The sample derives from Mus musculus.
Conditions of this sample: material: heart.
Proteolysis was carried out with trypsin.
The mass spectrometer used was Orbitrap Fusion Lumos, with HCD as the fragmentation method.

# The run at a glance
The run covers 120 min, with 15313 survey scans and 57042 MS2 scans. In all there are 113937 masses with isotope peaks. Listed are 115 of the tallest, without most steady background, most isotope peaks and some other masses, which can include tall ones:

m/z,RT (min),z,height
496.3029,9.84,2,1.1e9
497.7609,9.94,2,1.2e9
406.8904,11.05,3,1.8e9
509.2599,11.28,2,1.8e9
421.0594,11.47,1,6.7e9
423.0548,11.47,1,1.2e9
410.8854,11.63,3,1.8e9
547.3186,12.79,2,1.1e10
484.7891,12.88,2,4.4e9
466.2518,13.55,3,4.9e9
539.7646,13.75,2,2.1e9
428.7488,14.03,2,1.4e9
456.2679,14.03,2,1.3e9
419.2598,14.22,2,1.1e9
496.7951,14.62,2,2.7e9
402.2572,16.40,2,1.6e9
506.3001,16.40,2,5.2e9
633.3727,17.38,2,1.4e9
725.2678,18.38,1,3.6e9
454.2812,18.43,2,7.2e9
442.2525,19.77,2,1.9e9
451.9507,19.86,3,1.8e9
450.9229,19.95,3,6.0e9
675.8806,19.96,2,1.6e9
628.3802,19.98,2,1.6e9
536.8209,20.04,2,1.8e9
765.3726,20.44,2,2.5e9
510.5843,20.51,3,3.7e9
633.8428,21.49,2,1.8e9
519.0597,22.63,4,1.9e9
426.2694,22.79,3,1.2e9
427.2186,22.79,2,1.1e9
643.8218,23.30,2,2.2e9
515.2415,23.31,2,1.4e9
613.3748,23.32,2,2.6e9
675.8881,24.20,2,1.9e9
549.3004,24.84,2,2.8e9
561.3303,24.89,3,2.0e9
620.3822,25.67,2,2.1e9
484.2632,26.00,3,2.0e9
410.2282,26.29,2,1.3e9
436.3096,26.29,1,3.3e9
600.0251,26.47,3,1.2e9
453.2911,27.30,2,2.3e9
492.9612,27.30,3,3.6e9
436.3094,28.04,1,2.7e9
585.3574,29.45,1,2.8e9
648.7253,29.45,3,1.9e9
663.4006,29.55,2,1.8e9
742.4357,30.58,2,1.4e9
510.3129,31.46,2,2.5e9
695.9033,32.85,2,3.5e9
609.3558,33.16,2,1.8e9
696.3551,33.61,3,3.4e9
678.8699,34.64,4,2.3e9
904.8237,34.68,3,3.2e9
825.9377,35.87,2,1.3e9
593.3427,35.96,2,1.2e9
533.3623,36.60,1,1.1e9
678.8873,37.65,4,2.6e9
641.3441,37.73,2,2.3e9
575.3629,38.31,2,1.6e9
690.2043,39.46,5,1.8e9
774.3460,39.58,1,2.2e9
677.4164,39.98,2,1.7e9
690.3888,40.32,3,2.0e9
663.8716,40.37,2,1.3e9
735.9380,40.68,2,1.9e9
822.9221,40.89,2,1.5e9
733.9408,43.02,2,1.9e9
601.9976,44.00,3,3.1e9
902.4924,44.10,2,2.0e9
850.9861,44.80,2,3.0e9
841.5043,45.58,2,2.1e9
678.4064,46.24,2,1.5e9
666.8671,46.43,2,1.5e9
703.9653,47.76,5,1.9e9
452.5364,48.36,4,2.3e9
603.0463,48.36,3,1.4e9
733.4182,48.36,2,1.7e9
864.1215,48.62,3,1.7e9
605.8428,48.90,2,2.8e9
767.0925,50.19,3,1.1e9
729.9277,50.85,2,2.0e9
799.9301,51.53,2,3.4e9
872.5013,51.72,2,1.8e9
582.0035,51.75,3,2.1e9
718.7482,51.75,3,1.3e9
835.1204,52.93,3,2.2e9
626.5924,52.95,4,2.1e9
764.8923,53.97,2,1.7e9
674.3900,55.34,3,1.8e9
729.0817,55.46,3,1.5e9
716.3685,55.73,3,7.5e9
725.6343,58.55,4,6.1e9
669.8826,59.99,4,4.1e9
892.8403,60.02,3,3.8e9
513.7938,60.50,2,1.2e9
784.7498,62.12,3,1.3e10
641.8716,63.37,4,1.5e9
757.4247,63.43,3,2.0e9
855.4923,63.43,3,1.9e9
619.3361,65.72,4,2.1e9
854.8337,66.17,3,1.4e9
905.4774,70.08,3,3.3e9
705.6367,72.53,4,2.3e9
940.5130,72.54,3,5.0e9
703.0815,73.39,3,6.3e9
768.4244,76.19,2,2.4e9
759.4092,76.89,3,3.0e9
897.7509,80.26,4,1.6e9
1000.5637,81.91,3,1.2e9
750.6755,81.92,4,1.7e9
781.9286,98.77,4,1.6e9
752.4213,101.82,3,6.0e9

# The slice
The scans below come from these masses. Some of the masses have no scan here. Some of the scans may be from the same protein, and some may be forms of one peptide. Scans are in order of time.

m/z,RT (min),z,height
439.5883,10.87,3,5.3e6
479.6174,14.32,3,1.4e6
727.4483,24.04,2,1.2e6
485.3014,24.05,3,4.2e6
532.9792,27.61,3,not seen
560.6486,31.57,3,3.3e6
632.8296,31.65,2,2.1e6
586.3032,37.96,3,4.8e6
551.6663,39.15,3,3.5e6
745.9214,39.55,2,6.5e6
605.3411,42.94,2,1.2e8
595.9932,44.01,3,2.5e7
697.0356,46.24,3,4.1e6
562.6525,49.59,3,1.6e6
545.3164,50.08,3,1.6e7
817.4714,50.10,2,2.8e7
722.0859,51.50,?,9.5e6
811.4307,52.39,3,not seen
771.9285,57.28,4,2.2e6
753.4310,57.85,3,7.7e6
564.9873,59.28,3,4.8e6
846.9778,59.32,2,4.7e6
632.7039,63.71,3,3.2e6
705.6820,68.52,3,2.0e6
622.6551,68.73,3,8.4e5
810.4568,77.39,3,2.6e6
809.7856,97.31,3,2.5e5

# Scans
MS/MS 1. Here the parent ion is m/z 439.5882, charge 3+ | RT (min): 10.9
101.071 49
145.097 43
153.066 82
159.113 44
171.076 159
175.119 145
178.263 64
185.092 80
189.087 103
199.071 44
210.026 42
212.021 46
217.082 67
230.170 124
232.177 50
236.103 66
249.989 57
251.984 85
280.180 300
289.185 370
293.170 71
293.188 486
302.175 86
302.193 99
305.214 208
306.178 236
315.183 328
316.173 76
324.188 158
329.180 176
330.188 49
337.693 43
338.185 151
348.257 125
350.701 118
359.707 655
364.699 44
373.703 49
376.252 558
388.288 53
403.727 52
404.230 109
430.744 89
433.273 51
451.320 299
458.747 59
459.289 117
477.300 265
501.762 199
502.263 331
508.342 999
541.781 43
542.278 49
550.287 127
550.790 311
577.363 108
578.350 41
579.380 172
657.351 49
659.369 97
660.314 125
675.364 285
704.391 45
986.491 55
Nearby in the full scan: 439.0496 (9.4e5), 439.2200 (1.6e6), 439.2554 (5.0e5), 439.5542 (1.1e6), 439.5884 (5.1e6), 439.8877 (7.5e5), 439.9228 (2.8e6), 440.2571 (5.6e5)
Peptide: no reliable match

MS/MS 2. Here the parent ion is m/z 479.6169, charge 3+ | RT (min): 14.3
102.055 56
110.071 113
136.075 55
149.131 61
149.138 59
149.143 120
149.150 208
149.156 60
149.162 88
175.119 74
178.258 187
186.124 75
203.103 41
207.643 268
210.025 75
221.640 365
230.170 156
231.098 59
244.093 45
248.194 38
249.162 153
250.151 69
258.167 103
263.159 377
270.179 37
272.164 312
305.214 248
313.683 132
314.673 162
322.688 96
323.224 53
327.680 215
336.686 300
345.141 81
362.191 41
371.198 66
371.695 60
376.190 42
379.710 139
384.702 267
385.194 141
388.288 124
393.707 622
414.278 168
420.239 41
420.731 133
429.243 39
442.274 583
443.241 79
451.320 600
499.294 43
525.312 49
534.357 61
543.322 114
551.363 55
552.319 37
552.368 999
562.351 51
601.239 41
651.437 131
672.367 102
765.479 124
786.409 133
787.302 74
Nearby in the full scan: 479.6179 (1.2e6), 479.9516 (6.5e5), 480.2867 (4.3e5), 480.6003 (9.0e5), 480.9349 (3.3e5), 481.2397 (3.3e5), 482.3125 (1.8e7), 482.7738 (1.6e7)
Peptide: [+304.2071]-HTENVTK[+304.2071]
Assignment confidence: 99%
Also possible: none close
Matched peaks:
451.32 → y1
552.37 → y2
651.44 → y3
765.48 → y4
442.27 → b1
221.64 → b1^2
543.32 → b2
272.16 → b2^2
672.37 → b3
336.69 → b3^2
786.41 → b4
393.71 → b4^2
443.24 → b5^2
534.36 → y2-18
525.31 → b2-18
263.16 → b2-18^2
327.68 → b3-18^2
384.70 → b4-18^2
385.19 → b4-17^2
414.28 → a1
203.10 → TE-28 internal
231.10 → TE internal
244.09 → EN internal
345.14 → TEN internal
102.06 → imm E
110.07 → imm H
305.21 → tag ion

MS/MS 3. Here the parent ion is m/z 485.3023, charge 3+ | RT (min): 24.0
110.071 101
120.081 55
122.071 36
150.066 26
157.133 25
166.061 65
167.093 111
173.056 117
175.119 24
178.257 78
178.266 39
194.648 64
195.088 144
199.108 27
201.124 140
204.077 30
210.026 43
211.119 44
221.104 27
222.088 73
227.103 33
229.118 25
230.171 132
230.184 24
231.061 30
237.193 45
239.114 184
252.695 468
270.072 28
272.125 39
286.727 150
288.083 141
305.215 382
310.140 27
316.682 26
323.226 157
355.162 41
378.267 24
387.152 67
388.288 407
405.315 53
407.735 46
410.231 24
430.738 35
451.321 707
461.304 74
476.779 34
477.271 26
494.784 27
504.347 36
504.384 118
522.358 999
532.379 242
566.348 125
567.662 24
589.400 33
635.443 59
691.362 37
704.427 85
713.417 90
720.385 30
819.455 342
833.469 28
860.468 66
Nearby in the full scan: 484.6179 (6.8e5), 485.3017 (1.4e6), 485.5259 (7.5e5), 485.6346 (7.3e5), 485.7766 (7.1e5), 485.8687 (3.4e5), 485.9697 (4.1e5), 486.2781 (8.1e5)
Peptide: K[+304.2071]VGDDIAK[+304.2071]
Assignment confidence: 85%
Also possible: none close
Matched peaks:
451.32 → y1
522.36 → y2
635.44 → y3
532.38 → b2
589.40 → b3
704.43 → b4
819.46 → b5
410.23 → b5^2
504.35 → y2-18
405.32 → a1
504.38 → a2
272.13 → VGD internal
288.08 → GDD internal
387.15 → VGDD internal
305.22 → tag ion

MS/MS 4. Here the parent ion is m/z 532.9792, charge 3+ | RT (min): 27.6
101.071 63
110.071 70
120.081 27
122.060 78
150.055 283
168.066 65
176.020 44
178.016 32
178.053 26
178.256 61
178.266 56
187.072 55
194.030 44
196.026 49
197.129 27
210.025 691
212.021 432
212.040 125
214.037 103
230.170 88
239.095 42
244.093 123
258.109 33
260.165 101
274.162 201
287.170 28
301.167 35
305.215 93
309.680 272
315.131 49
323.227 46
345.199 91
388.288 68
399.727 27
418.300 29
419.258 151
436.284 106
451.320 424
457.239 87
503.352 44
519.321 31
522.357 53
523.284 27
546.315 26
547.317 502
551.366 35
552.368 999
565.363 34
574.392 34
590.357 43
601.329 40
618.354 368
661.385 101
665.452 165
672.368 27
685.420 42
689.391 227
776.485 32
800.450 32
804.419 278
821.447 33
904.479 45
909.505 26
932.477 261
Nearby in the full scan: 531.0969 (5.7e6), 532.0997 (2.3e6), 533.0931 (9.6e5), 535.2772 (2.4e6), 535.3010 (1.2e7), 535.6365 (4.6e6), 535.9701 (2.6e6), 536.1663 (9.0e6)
Peptide: [+304.2071]-NQAADQITK[+304.2071]
Assignment confidence: 99%
Also possible: none close
Matched peaks:
451.32 → y1
552.37 → y2
665.45 → y3
419.26 → b1
547.32 → b2
618.35 → b3
689.39 → b4
804.42 → b5
932.48 → b6
776.49 → y4-17
601.33 → b3-17
672.37 → b4-17
519.32 → a2
590.36 → a3
904.48 → a6
187.07 → AD internal
244.09 → DQ internal
258.11 → AAD internal
315.13 → ADQ internal
101.07 → imm Q
305.22 → tag ion

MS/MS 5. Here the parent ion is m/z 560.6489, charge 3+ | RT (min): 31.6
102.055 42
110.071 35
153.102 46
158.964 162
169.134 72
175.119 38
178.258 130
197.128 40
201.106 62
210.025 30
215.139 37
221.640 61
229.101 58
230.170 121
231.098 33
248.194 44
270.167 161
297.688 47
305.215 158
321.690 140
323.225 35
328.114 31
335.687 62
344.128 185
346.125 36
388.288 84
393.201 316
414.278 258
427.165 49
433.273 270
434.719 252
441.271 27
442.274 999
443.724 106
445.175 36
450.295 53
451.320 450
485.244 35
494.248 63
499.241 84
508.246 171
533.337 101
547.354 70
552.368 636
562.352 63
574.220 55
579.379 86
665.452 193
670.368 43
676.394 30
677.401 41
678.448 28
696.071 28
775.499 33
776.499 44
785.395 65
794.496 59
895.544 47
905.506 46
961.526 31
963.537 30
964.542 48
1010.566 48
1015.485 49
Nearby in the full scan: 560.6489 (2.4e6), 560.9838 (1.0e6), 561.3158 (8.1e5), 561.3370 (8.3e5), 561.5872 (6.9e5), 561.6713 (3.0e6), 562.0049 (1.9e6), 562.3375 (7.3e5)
Peptide: [+304.2071]-HPMDTEITK[+304.2071]
Assignment confidence: 99%
Also possible: none close
Matched peaks:
451.32 → y1
552.37 → y2
665.45 → y3
794.50 → y4
895.54 → y5
1010.57 → y6
442.27 → b1
221.64 → b1^2
270.17 → b2^2
670.37 → b3
335.69 → b3^2
785.40 → b4
393.20 → b4^2
443.72 → b5^2
1015.49 → b6
508.25 → b6^2
434.72 → b5-18^2
499.24 → b6-18^2
414.28 → a1
197.13 → IT-18 internal
201.11 → PM-28 internal
215.14 → IT internal
229.10 → PM internal
231.10 → TE internal
328.11 → DTE-18 internal
344.13 → PMD internal
346.13 → DTE internal
445.18 → PMDT internal
574.22 → PMDTE internal
102.06 → imm E
110.07 → imm H
305.22 → tag ion

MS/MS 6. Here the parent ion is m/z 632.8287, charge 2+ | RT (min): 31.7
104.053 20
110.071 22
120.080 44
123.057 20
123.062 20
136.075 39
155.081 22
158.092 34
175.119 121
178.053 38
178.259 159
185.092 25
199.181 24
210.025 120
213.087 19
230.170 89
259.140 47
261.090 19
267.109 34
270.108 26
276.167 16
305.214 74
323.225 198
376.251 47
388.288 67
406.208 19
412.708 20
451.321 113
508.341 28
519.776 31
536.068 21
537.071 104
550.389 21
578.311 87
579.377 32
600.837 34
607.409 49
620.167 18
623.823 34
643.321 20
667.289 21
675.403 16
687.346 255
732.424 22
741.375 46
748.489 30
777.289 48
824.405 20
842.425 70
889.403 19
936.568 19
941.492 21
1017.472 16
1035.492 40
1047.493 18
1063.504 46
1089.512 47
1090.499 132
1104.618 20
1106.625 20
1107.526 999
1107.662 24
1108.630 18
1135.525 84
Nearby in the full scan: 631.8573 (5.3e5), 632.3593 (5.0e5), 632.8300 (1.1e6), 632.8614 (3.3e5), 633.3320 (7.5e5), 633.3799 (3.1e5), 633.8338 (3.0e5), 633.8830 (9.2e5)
Peptide: [+304.2071]-ASDYTFTR
Assignment confidence: 99%
Also possible: none close
Matched peaks:
175.12 → y1
276.17 → y2
687.35 → y5
889.40 → y7
376.25 → b1
578.31 → b3
741.38 → b4
842.43 → b5
158.09 → y1-17
259.14 → y2-17
406.21 → y3-17
824.41 → b5-18
623.82 → precursor-18^2
120.08 → imm F
136.08 → imm Y
305.21 → tag ion

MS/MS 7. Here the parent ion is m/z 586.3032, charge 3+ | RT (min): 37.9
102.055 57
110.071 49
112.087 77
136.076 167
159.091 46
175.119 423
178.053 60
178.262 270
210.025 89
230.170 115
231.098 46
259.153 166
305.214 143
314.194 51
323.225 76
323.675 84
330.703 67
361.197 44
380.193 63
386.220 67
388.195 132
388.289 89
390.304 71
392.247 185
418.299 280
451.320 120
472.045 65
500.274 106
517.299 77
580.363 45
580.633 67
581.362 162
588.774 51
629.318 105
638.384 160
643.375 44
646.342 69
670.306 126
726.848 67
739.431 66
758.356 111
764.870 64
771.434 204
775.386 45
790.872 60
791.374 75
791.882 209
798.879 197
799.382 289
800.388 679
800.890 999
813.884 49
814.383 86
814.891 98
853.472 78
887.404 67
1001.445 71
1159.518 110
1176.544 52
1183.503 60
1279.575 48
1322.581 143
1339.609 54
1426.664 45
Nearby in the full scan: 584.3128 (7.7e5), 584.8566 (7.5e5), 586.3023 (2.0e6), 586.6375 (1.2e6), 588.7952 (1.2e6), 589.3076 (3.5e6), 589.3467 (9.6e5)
Peptide: [+304.2071]-LYGTNEEEWRR
Assignment confidence: 99%
Also possible: none close
Matched peaks:
175.12 → y1
517.30 → y3
259.15 → y3^2
646.34 → y4
323.68 → y4^2
775.39 → y5
388.20 → y5^2
1176.54 → y9
588.77 → y9^2
1339.61 → y10
670.31 → y10^2
418.30 → b1
581.36 → b2
638.38 → b3
739.43 → b4
853.47 → b5
314.19 → y2-17
500.27 → y3-17
629.32 → y4-17
758.36 → y5-17
887.40 → y6-17
1001.45 → y7-17
1159.52 → y9-17
1322.58 → y10-17
390.30 → a1
580.63 → precursor-17^3
102.06 → imm E
112.09 → imm R-17
136.08 → imm Y
159.09 → imm W
305.21 → tag ion

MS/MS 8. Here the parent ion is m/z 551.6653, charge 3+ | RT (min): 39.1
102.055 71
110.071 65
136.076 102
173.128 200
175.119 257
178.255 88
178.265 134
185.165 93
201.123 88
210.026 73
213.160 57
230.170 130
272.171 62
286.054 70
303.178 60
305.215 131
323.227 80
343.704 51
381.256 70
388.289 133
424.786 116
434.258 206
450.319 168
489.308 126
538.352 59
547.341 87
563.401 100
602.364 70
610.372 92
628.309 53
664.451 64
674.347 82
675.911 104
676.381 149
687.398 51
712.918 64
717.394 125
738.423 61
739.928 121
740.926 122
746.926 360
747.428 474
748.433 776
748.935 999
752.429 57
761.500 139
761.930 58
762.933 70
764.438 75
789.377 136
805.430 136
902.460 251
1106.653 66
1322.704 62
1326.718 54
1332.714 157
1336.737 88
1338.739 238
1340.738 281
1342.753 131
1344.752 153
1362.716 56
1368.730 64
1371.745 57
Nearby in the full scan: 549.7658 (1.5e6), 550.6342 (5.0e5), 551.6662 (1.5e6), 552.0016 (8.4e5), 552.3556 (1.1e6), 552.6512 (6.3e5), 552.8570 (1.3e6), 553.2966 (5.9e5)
Peptide: [+304.2071]-EIEELK[+304.2071]QR
Assignment confidence: 99%
Also possible: none close
Matched peaks:
175.12 → y1
303.18 → y2
424.79 → y4^2
489.31 → y5^2
1106.65 → y6
610.37 → y7^2
434.26 → b1
547.34 → b2
676.38 → b3
805.43 → b4
675.91 → b6^2
102.06 → imm E
305.22 → tag ion

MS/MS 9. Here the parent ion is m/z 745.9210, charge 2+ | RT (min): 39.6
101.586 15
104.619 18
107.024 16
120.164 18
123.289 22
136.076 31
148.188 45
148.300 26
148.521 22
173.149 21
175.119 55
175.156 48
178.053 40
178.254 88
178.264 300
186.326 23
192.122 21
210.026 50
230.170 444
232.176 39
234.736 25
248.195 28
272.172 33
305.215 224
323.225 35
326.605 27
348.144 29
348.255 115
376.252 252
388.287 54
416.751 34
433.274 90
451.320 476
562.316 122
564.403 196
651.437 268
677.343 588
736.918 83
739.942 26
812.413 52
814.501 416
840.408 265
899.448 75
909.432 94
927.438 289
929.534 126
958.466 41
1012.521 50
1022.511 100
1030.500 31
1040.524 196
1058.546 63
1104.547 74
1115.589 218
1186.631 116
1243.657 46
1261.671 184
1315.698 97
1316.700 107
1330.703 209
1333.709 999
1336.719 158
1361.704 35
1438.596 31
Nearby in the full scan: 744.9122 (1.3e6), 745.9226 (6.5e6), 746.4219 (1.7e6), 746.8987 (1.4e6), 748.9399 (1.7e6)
Peptide: [+304.2071]-AGEDYSLK[+304.2071]
Assignment confidence: 99%
Also possible: none close
Matched peaks:
451.32 → y1
564.40 → y2
651.44 → y3
814.50 → y4
929.53 → y5
1115.59 → y7
376.25 → b1
433.27 → b2
562.32 → b3
677.34 → b4
840.41 → b5
927.44 → b6
1040.52 → b7
909.43 → b6-18
1022.51 → b7-18
348.26 → a1
812.41 → a5
899.45 → a6
1012.52 → a7
736.92 → precursor-18^2
136.08 → imm Y
305.22 → tag ion

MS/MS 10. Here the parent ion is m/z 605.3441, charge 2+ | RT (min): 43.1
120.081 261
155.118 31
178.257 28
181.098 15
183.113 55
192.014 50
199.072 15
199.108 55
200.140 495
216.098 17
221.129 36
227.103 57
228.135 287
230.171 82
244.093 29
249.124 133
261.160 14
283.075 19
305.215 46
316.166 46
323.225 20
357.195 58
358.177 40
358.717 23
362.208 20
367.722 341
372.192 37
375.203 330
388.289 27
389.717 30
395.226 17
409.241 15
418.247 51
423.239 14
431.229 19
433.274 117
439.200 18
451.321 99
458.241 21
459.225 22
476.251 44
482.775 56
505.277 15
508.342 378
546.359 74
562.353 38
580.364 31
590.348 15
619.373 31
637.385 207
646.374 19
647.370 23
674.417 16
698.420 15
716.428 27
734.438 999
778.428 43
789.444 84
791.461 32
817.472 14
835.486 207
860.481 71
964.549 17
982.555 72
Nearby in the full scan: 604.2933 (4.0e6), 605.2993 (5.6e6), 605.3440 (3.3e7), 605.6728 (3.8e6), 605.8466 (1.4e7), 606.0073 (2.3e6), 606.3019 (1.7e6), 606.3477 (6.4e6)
Peptide: NLFTPEGK[+304.2071]
Assignment confidence: 99%
Also possible: none close
Matched peaks:
451.32 → y1
508.34 → y2
637.39 → y3
734.44 → y4
367.72 → y4^2
835.49 → y5
418.25 → y5^2
982.56 → y6
228.14 → b2
375.20 → b3
476.25 → b4
619.37 → y3-18
716.43 → y4-18
358.72 → y4-18^2
817.47 → y5-18
409.24 → y5-18^2
964.55 → y6-18
482.78 → y6-18^2
357.20 → b3-18
358.18 → b3-17
458.24 → b4-18
459.23 → b4-17
200.14 → a2
181.10 → TP-18 internal
199.11 → TP internal
221.13 → FT-28 internal
227.10 → PE internal
249.12 → FT internal
261.16 → LF internal
362.21 → LFT internal
120.08 → imm F
305.22 → tag ion

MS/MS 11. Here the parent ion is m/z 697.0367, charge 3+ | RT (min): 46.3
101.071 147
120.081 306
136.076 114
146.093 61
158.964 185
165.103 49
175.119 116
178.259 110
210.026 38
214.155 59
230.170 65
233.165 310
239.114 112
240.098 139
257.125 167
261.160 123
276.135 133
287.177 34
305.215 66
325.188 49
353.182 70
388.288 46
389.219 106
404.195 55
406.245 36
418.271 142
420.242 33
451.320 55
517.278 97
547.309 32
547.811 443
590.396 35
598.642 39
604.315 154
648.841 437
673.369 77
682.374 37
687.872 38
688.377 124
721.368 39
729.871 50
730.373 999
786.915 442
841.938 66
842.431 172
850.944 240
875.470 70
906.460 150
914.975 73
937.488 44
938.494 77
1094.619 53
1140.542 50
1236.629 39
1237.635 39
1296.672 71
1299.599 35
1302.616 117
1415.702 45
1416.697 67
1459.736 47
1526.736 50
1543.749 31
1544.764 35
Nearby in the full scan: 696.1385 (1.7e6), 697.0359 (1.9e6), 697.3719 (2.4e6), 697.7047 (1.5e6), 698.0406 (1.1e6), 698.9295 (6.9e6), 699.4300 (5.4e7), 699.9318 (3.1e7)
Peptide: LFQQIYSDGSDEVK[+304.2071]R
Assignment confidence: 99%
Also possible: none close
Matched peaks:
175.12 → y1
418.27 → y4^2
1094.62 → y7
547.81 → y7^2
1296.67 → y9
648.84 → y9^2
1459.74 → y10
730.37 → y10^2
786.92 → y11^2
850.94 → y12^2
914.98 → y13^2
261.16 → b2
389.22 → b3
517.28 → b4
590.40 → y2-17
721.37 → y10-18^2
841.94 → y12-18^2
842.43 → y12-17^2
906.46 → y13-17^2
233.17 → a2
257.13 → QQ internal
276.14 → FQ internal
404.20 → FQQ internal
101.07 → imm Q
120.08 → imm F
136.08 → imm Y
305.22 → tag ion

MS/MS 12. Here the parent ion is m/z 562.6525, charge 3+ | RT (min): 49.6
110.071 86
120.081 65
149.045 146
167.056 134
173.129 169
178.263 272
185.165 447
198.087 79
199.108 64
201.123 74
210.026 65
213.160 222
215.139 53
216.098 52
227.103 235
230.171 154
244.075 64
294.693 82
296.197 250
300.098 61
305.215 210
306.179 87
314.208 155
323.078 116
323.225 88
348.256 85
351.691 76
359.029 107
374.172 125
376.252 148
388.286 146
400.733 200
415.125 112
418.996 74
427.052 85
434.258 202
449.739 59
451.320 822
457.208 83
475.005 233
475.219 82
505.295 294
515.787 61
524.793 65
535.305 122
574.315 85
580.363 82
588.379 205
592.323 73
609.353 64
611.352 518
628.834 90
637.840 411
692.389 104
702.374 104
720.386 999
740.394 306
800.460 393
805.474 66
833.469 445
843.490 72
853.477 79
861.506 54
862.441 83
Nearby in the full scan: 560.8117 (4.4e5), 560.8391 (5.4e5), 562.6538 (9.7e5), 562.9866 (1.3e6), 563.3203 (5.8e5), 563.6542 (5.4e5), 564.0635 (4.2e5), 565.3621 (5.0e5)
Peptide: [+304.2071]-AESQLLEC[+57.0215]K[+304.2071]
Assignment confidence: 99%
Also possible: none close
Matched peaks:
451.32 → y1
611.35 → y2
306.18 → y2^2
740.39 → y3
853.48 → y4
376.25 → b1
505.30 → b2
592.32 → b3
720.39 → b4
833.47 → b5
574.32 → b3-18
702.37 → b4-18
348.26 → a1
692.39 → a4
805.47 → a5
305.22 → tag ion

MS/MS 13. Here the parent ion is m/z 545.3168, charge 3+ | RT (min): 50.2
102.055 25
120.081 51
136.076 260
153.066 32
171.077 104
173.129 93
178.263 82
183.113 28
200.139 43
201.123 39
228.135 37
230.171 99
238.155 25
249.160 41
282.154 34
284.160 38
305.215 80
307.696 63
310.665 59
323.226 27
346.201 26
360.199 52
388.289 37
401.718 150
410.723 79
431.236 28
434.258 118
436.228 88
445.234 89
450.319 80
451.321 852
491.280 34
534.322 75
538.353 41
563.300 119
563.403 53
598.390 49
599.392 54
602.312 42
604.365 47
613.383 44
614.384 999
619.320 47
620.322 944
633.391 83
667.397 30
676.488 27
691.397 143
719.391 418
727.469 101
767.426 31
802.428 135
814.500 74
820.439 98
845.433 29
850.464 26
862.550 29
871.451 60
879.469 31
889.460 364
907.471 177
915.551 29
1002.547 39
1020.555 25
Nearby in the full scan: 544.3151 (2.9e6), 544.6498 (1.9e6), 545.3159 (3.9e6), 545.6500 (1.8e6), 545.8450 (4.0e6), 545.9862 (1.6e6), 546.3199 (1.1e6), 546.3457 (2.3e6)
Peptide: [+304.2071]-EEGVTSLYK[+304.2071]
Assignment confidence: 99%
Also possible: none close
Matched peaks:
451.32 → y1
614.38 → y2
307.70 → y2^2
727.47 → y3
814.50 → y4
915.55 → y5
434.26 → b1
563.30 → b2
620.32 → b3
719.39 → b4
820.44 → b5
907.47 → b6
1020.56 → b7
602.31 → b3-18
802.43 → b5-18
889.46 → b6-18
1002.55 → b7-18
691.40 → a4
173.13 → VT-28 internal
183.11 → VT-18 internal
201.12 → VT internal
102.06 → imm E
136.08 → imm Y
305.22 → tag ion

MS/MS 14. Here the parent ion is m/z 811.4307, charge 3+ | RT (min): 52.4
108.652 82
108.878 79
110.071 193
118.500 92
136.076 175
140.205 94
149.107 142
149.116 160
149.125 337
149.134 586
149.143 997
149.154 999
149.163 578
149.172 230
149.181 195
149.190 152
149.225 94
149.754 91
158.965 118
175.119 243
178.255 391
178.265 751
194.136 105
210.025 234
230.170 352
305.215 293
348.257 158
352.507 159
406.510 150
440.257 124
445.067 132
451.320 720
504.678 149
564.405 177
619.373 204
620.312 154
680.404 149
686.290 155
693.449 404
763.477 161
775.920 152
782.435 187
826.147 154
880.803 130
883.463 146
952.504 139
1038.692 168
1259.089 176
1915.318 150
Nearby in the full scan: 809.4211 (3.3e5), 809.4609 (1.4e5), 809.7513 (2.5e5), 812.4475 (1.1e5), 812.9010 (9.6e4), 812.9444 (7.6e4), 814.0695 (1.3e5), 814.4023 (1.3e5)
Peptide: unassigned

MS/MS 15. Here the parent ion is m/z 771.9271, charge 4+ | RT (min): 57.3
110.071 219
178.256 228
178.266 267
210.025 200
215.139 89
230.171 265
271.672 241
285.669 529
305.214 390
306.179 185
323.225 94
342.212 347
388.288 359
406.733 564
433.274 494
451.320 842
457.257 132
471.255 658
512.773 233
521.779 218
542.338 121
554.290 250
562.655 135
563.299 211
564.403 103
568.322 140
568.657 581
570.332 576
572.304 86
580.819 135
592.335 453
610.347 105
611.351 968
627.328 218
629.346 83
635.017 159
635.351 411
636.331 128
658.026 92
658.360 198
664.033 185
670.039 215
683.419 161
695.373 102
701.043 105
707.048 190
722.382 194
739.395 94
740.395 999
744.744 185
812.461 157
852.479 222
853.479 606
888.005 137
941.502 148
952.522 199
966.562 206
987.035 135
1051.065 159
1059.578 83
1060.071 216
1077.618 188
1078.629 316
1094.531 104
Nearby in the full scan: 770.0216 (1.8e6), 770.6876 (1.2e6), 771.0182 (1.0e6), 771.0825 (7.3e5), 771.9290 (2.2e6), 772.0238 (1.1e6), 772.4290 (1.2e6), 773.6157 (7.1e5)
Compared with scan 12, this peptide measures about 1398.74 Da heavier. Shared peaks include that scan's y1, y2, y2^2, y3 and y4.
Peptide: [+304.2071]-QHLEETTQK[+304.2071]AESQLLEC[+57.0215]K[+304.2071]
Assignment confidence: 99%
Also possible: none close
Matched peaks:
451.32 → y1
611.35 → y2
306.18 → y2^2
740.40 → y3
853.48 → y4
966.56 → y5
433.27 → b1
570.33 → b2
285.67 → b2^2
683.42 → b3
342.21 → b3^2
812.46 → b4
406.73 → b4^2
941.50 → b5
471.26 → b5^2
521.78 → b6^2
572.30 → b7^2
636.33 → b8^2
852.48 → b9^2
568.66 → b9^3
888.01 → b10^2
592.34 → b10^3
952.52 → b11^2
635.35 → b11^3
1060.07 → b13^2
707.05 → b13^3
744.74 → b14^3
722.38 → y3-18
512.77 → b6-18^2
563.30 → b7-18^2
627.33 → b8-18^2
987.04 → b12-18^2
1051.07 → b13-18^2
542.34 → a2
110.07 → imm H
305.21 → tag ion

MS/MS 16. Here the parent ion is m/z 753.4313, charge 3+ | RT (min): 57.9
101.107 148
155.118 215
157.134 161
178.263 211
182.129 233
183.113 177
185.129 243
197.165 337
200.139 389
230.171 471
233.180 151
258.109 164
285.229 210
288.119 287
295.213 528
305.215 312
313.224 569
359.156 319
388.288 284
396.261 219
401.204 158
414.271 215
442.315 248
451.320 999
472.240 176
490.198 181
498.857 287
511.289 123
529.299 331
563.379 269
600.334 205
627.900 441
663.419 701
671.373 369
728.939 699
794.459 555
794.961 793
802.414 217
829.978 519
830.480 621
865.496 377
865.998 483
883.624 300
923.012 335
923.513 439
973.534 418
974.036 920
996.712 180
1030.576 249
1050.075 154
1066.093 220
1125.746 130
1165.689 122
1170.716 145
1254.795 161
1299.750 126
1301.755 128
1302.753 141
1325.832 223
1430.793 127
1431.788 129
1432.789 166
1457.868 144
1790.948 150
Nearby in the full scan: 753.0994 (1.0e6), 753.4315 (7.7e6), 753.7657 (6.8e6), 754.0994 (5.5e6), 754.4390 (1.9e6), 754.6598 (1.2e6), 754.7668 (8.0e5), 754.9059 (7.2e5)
Peptide: AIESM[+15.9949]EQQLSELK[+304.2071]K[+304.2071]
Assignment confidence: 45%
Also possible: none close
Matched peaks:
451.32 → y1
883.62 → y2
442.32 → y2^2
996.71 → y3
498.86 → y3^2
1125.75 → y4
563.38 → y4^2
185.13 → b2
401.20 → b4
157.13 → a2
305.22 → tag ion

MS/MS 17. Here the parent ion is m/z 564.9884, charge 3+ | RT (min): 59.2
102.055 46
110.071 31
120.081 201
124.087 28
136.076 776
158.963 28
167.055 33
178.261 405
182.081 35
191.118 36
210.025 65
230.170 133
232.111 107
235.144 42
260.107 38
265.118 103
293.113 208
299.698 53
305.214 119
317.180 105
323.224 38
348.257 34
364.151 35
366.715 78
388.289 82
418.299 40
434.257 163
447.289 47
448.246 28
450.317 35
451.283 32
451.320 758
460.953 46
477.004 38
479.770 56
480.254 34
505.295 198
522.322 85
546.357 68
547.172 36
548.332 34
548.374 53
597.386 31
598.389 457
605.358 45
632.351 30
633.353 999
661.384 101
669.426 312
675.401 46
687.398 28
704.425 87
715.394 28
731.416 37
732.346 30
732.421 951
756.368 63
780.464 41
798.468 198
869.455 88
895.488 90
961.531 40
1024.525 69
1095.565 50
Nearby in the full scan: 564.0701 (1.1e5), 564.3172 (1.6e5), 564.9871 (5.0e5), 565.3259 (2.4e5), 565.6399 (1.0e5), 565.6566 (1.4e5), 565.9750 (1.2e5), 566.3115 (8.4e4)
Peptide: [+304.2071]-EAQVYEAFK[+304.2071]
Assignment confidence: 99%
Also possible: none close
Matched peaks:
451.32 → y1
598.39 → y2
299.70 → y2^2
669.43 → y3
798.47 → y4
961.53 → y5
434.26 → b1
505.30 → b2
633.35 → b3
732.42 → b4
895.49 → b5
1024.53 → b6
1095.57 → b7
780.46 → y4-18
715.39 → b4-17
605.36 → a3
704.43 → a4
265.12 → YE-28 internal
293.11 → YE internal
364.15 → YEA internal
102.06 → imm E
120.08 → imm F
136.08 → imm Y
305.21 → tag ion

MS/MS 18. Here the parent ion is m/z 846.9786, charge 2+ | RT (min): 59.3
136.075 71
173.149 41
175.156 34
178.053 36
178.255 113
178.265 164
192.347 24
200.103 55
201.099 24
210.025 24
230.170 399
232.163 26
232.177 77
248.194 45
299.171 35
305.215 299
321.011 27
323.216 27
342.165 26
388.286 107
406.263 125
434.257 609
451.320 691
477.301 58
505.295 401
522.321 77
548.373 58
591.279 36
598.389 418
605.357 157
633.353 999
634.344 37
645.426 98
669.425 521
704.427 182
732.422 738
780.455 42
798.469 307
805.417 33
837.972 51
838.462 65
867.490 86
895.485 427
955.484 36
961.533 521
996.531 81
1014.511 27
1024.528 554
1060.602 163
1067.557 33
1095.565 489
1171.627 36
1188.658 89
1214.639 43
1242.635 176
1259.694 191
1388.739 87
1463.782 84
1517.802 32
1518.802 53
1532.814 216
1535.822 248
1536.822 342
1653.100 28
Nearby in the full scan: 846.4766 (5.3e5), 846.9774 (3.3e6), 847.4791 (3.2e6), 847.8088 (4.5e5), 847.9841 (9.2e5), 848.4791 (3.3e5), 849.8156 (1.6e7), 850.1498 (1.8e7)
Same neutral mass as scan 17, in a different charge state and at about the same time. The peaks in common include that scan's b5, b6, b7, y1, y2, y3, y4 and y5.
Peptide: [+304.2071]-EAQVYEAFK[+304.2071]
Assignment confidence: 99%
Also possible: none close
Matched peaks:
451.32 → y1
598.39 → y2
669.43 → y3
798.47 → y4
961.53 → y5
1060.60 → y6
1188.66 → y7
1259.69 → y8
434.26 → b1
505.30 → b2
633.35 → b3
732.42 → b4
895.49 → b5
1024.53 → b6
1095.57 → b7
1242.64 → b8
780.46 → y4-18
1171.63 → y7-17
406.26 → a1
477.30 → a2
605.36 → a3
704.43 → a4
867.49 → a5
996.53 → a6
1214.64 → a8
837.97 → precursor-18^2
838.46 → precursor-17^2
200.10 → AQ internal
299.17 → AQV internal
136.08 → imm Y
305.22 → tag ion

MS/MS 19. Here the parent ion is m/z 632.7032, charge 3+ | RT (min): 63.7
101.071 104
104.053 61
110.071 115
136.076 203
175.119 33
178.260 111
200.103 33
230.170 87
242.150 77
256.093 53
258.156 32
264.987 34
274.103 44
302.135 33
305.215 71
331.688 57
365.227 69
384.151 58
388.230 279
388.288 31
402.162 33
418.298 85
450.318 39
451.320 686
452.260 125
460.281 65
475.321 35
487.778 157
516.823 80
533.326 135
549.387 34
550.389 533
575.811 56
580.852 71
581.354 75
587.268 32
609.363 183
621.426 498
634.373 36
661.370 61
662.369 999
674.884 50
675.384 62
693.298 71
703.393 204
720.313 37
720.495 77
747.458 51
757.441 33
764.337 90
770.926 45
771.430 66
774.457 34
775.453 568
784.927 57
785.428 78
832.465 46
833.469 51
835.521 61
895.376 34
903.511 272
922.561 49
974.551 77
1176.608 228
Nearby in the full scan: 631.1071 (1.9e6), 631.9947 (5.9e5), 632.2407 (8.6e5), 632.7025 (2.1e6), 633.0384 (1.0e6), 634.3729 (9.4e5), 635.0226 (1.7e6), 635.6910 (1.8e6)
Peptide: [+304.2071]-LDELQASDVAVK[+304.2071]
Assignment confidence: 99%
Also possible: none close
Matched peaks:
451.32 → y1
550.39 → y2
621.43 → y3
720.50 → y4
835.52 → y5
922.56 → y6
418.30 → b1
533.33 → b2
662.37 → b3
775.45 → b4
903.51 → b5
974.55 → b6
1176.61 → b8
609.36 → y9-17^2
757.44 → b4-18
634.37 → a3
747.46 → a4
200.10 → QA internal
242.15 → LQ internal
256.09 → ASD-18 internal
274.10 → ASD internal
302.14 → SDV internal
402.16 → QASD internal
101.07 → imm Q
305.22 → tag ion

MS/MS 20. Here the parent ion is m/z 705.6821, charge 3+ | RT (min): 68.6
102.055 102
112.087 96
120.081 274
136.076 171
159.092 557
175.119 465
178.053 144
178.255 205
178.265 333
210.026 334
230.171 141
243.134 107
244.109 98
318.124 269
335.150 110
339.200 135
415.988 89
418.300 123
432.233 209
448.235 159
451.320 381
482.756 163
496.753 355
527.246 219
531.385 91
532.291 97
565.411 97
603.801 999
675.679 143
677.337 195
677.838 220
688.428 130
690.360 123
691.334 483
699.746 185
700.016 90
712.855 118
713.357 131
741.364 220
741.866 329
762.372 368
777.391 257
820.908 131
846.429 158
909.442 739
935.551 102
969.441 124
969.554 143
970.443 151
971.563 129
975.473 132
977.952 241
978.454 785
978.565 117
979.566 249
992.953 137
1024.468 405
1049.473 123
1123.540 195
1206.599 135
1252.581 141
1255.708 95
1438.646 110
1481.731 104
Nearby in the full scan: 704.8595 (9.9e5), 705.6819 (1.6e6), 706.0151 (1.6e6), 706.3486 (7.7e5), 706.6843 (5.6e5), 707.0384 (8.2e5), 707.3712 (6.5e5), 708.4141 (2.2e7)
Peptide: [+304.2071]-RSEGEEVDFAGWLC[+57.0215]R
Assignment confidence: 99%
Also possible: none close
Matched peaks:
175.12 → y1
335.15 → y2
448.24 → y3
691.33 → y5
762.37 → y6
909.44 → y7
1024.47 → y8
1123.54 → y9
1252.58 → y10
1438.65 → y12
339.20 → b3^2
432.23 → b5^2
496.75 → b6^2
1206.60 → b8
603.80 → b8^2
677.34 → b9^2
712.86 → b10^2
1481.73 → b11
741.36 → b11^2
318.12 → y2-17
846.43 → b5-17
975.47 → b6-17
244.11 → GW internal
102.06 → imm E
112.09 → imm R-17
120.08 → imm F
159.09 → imm W
677.84 → b9^2 isotope
713.36 → b10^2 isotope
741.87 → b11^2 isotope

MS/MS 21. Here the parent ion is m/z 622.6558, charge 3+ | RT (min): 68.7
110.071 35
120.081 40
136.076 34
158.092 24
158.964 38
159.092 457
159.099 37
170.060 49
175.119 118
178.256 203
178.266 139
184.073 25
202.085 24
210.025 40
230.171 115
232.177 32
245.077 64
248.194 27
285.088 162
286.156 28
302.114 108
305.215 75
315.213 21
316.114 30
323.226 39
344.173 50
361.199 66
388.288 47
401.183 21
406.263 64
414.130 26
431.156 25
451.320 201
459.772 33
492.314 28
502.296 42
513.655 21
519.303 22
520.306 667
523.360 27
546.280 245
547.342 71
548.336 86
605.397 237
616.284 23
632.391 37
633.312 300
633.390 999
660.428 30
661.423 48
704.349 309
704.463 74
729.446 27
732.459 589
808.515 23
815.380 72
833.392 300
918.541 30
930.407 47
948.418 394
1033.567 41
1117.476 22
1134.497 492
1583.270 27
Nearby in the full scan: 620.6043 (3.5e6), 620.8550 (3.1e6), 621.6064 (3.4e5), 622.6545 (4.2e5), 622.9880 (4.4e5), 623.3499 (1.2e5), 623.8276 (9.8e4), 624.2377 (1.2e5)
Peptide: [+304.2071]-TNLVWDEASGQWR
Assignment confidence: 99%
Also possible: none close
Matched peaks:
175.12 → y1
361.20 → y2
546.28 → y4
633.31 → y5
704.35 → y6
833.39 → y7
948.42 → y8
1134.50 → y9
406.26 → b1
520.31 → b2
633.39 → b3
732.46 → b4
918.54 → b5
1033.57 → b6
158.09 → y1-17
344.17 → y2-17
616.28 → y5-17
815.38 → y7-18
930.41 → y8-18
1117.48 → y9-17
502.30 → b2-18
492.31 → a2
605.40 → a3
704.46 → a4
245.08 → DE internal
286.16 → VW internal
302.11 → WD internal
316.11 → DEA internal
401.18 → VWD internal
431.16 → WDE internal
159.09 → imm W
305.22 → tag ion

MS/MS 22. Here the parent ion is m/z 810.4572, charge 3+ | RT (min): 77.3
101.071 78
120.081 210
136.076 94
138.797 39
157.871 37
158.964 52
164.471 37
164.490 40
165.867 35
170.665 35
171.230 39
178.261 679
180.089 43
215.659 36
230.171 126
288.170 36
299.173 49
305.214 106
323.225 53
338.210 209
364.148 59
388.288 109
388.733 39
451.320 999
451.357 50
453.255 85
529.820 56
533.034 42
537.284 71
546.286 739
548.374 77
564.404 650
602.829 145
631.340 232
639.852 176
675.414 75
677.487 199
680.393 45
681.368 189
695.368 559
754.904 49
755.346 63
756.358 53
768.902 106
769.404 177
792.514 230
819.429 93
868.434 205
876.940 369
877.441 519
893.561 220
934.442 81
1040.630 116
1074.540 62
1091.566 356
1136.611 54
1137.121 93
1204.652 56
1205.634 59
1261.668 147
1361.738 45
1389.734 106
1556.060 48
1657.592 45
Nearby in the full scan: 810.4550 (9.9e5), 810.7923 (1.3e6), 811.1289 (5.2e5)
Peptide: [+304.2071]-RVDTEADLGQFTDIIK[+304.2071]
Assignment confidence: 99%
Also possible: none close
Matched peaks:
451.32 → y1
564.40 → y2
677.49 → y3
792.51 → y4
893.56 → y5
1040.63 → y6
675.41 → b3
338.21 → b3^2
388.73 → b4^2
453.26 → b5^2
1091.57 → b7
546.29 → b7^2
1204.65 → b8
602.83 → b8^2
1261.67 → b9
631.34 → b9^2
1389.73 → b10
695.37 → b10^2
768.90 → b11^2
819.43 → b12^2
876.94 → b13^2
1074.54 → b7-17
537.28 → b7-18^2
868.43 → b13-17^2
1361.74 → a10
299.17 → LGQ internal
364.15 → FTD internal
101.07 → imm Q
120.08 → imm F
305.21 → tag ion
769.40 → b11^2 isotope
877.44 → b13^2 isotope

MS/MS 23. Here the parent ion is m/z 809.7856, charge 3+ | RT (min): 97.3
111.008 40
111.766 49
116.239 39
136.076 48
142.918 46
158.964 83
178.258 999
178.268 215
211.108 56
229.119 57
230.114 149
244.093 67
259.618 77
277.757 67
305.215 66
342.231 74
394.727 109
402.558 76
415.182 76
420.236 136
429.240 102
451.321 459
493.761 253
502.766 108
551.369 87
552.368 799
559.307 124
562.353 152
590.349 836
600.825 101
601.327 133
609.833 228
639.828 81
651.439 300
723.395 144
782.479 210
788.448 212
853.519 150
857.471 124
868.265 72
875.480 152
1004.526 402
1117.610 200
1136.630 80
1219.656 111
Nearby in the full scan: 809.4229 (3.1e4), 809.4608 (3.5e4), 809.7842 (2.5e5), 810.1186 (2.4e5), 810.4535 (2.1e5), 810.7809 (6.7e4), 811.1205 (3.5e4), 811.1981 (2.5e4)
Peptide: [+304.2071]-DGLPTSELTQVEAMVTK[+304.2071]
Assignment confidence: 99%
Also possible: none close
Matched peaks:
451.32 → y1
552.37 → y2
651.44 → y3
782.48 → y4
853.52 → y5
590.35 → b3
788.45 → b5
875.48 → b6
1004.53 → b7
1117.61 → b8
857.47 → b6-18
562.35 → a3
211.11 → VE-18 internal
229.12 → VE internal
230.11 → TQ internal
415.18 → PTSE internal
305.22 → tag ion

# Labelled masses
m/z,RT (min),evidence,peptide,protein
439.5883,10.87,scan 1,unknown,-
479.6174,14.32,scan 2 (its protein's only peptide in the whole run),[+304.2071]-HTENVTK[+304.2071],Nckap1l (rests on one peptide)
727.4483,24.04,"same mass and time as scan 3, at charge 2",K[+304.2071]VGDDIAK[+304.2071],Rpl12
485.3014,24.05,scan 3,K[+304.2071]VGDDIAK[+304.2071],Rpl12
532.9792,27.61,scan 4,[+304.2071]-NQAADQITK[+304.2071],Suclg2
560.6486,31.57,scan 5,[+304.2071]-HPMDTEITK[+304.2071],Ap2a2
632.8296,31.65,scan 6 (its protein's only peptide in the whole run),[+304.2071]-ASDYTFTR,Anti-HIV fusion peptide monocolonal anitbody heavy chain vFP6.01 (A0A2S0DFG2) (rests on one peptide)
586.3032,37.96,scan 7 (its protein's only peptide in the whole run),[+304.2071]-LYGTNEEEWRR,Ctsl (rests on one peptide)
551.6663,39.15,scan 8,[+304.2071]-EIEELK[+304.2071]QR,Tpr
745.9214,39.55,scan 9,[+304.2071]-AGEDYSLK[+304.2071],Sugt1
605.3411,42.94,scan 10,NLFTPEGK[+304.2071],Slc25a20
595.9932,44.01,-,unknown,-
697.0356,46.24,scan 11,LFQQIYSDGSDEVK[+304.2071]R,Sugt1
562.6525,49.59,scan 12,[+304.2071]-AESQLLEC[+57.0215]K[+304.2071],Tpr
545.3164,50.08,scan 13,[+304.2071]-EEGVTSLYK[+304.2071],Slc25a20
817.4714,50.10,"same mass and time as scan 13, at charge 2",[+304.2071]-EEGVTSLYK[+304.2071],Slc25a20
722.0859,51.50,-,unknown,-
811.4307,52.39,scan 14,unknown,-
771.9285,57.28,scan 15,[+304.2071]-QHLEETTQK[+304.2071]AESQLLEC[+57.0215]K[+304.2071],Tpr
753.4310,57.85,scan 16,AIESM[+15.9949]EQQLSELK[+304.2071]K[+304.2071] (only a guess),"Tpr, if the peptide is right"
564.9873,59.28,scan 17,[+304.2071]-EAQVYEAFK[+304.2071],Suclg2
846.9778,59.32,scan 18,[+304.2071]-EAQVYEAFK[+304.2071],Suclg2
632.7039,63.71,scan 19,[+304.2071]-LDELQASDVAVK[+304.2071],Tpr
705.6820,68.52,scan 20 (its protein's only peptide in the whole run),[+304.2071]-RSEGEEVDFAGWLC[+57.0215]R,Map2k2 (rests on one peptide)
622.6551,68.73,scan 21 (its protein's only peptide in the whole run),[+304.2071]-TNLVWDEASGQWR,Rrs1 (rests on one peptide)
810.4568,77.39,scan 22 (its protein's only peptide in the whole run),[+304.2071]-RVDTEADLGQFTDIIK[+304.2071],Cd14 (rests on one peptide)
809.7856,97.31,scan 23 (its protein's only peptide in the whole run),[+304.2071]-DGLPTSELTQVEAMVTK[+304.2071],Cyb5d2 (rests on one peptide)

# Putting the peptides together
- Scans 4, 17 and 18: 2 peptides of Succinate--CoA ligase [GDP-forming] subunit beta, mitochondrial (Suclg2, Q9Z2I8). These scans cover residues 220-228 and 340-348 of its 433 residues.
- Scans 8, 12, 15 and 19: 4 peptides of Nucleoprotein TPR (Tpr, F6ZDS4). These scans cover residues 240-251, 1185-1202 and 1647-1654 of its 2431 residues. Scan 16 may belong here too.
- Scans 9 and 11: 2 peptides of Protein SGT1 homolog (Sugt1, Q9CX34). These scans cover residues 185-192 and 283-297 of its 336 residues.
- Scans 10 and 13: 2 peptides of Mitochondrial carnitine/acylcarnitine carrier protein (Slc25a20, Q9Z2Z6). These scans cover residues 195-202 and 259-267 of its 301 residues.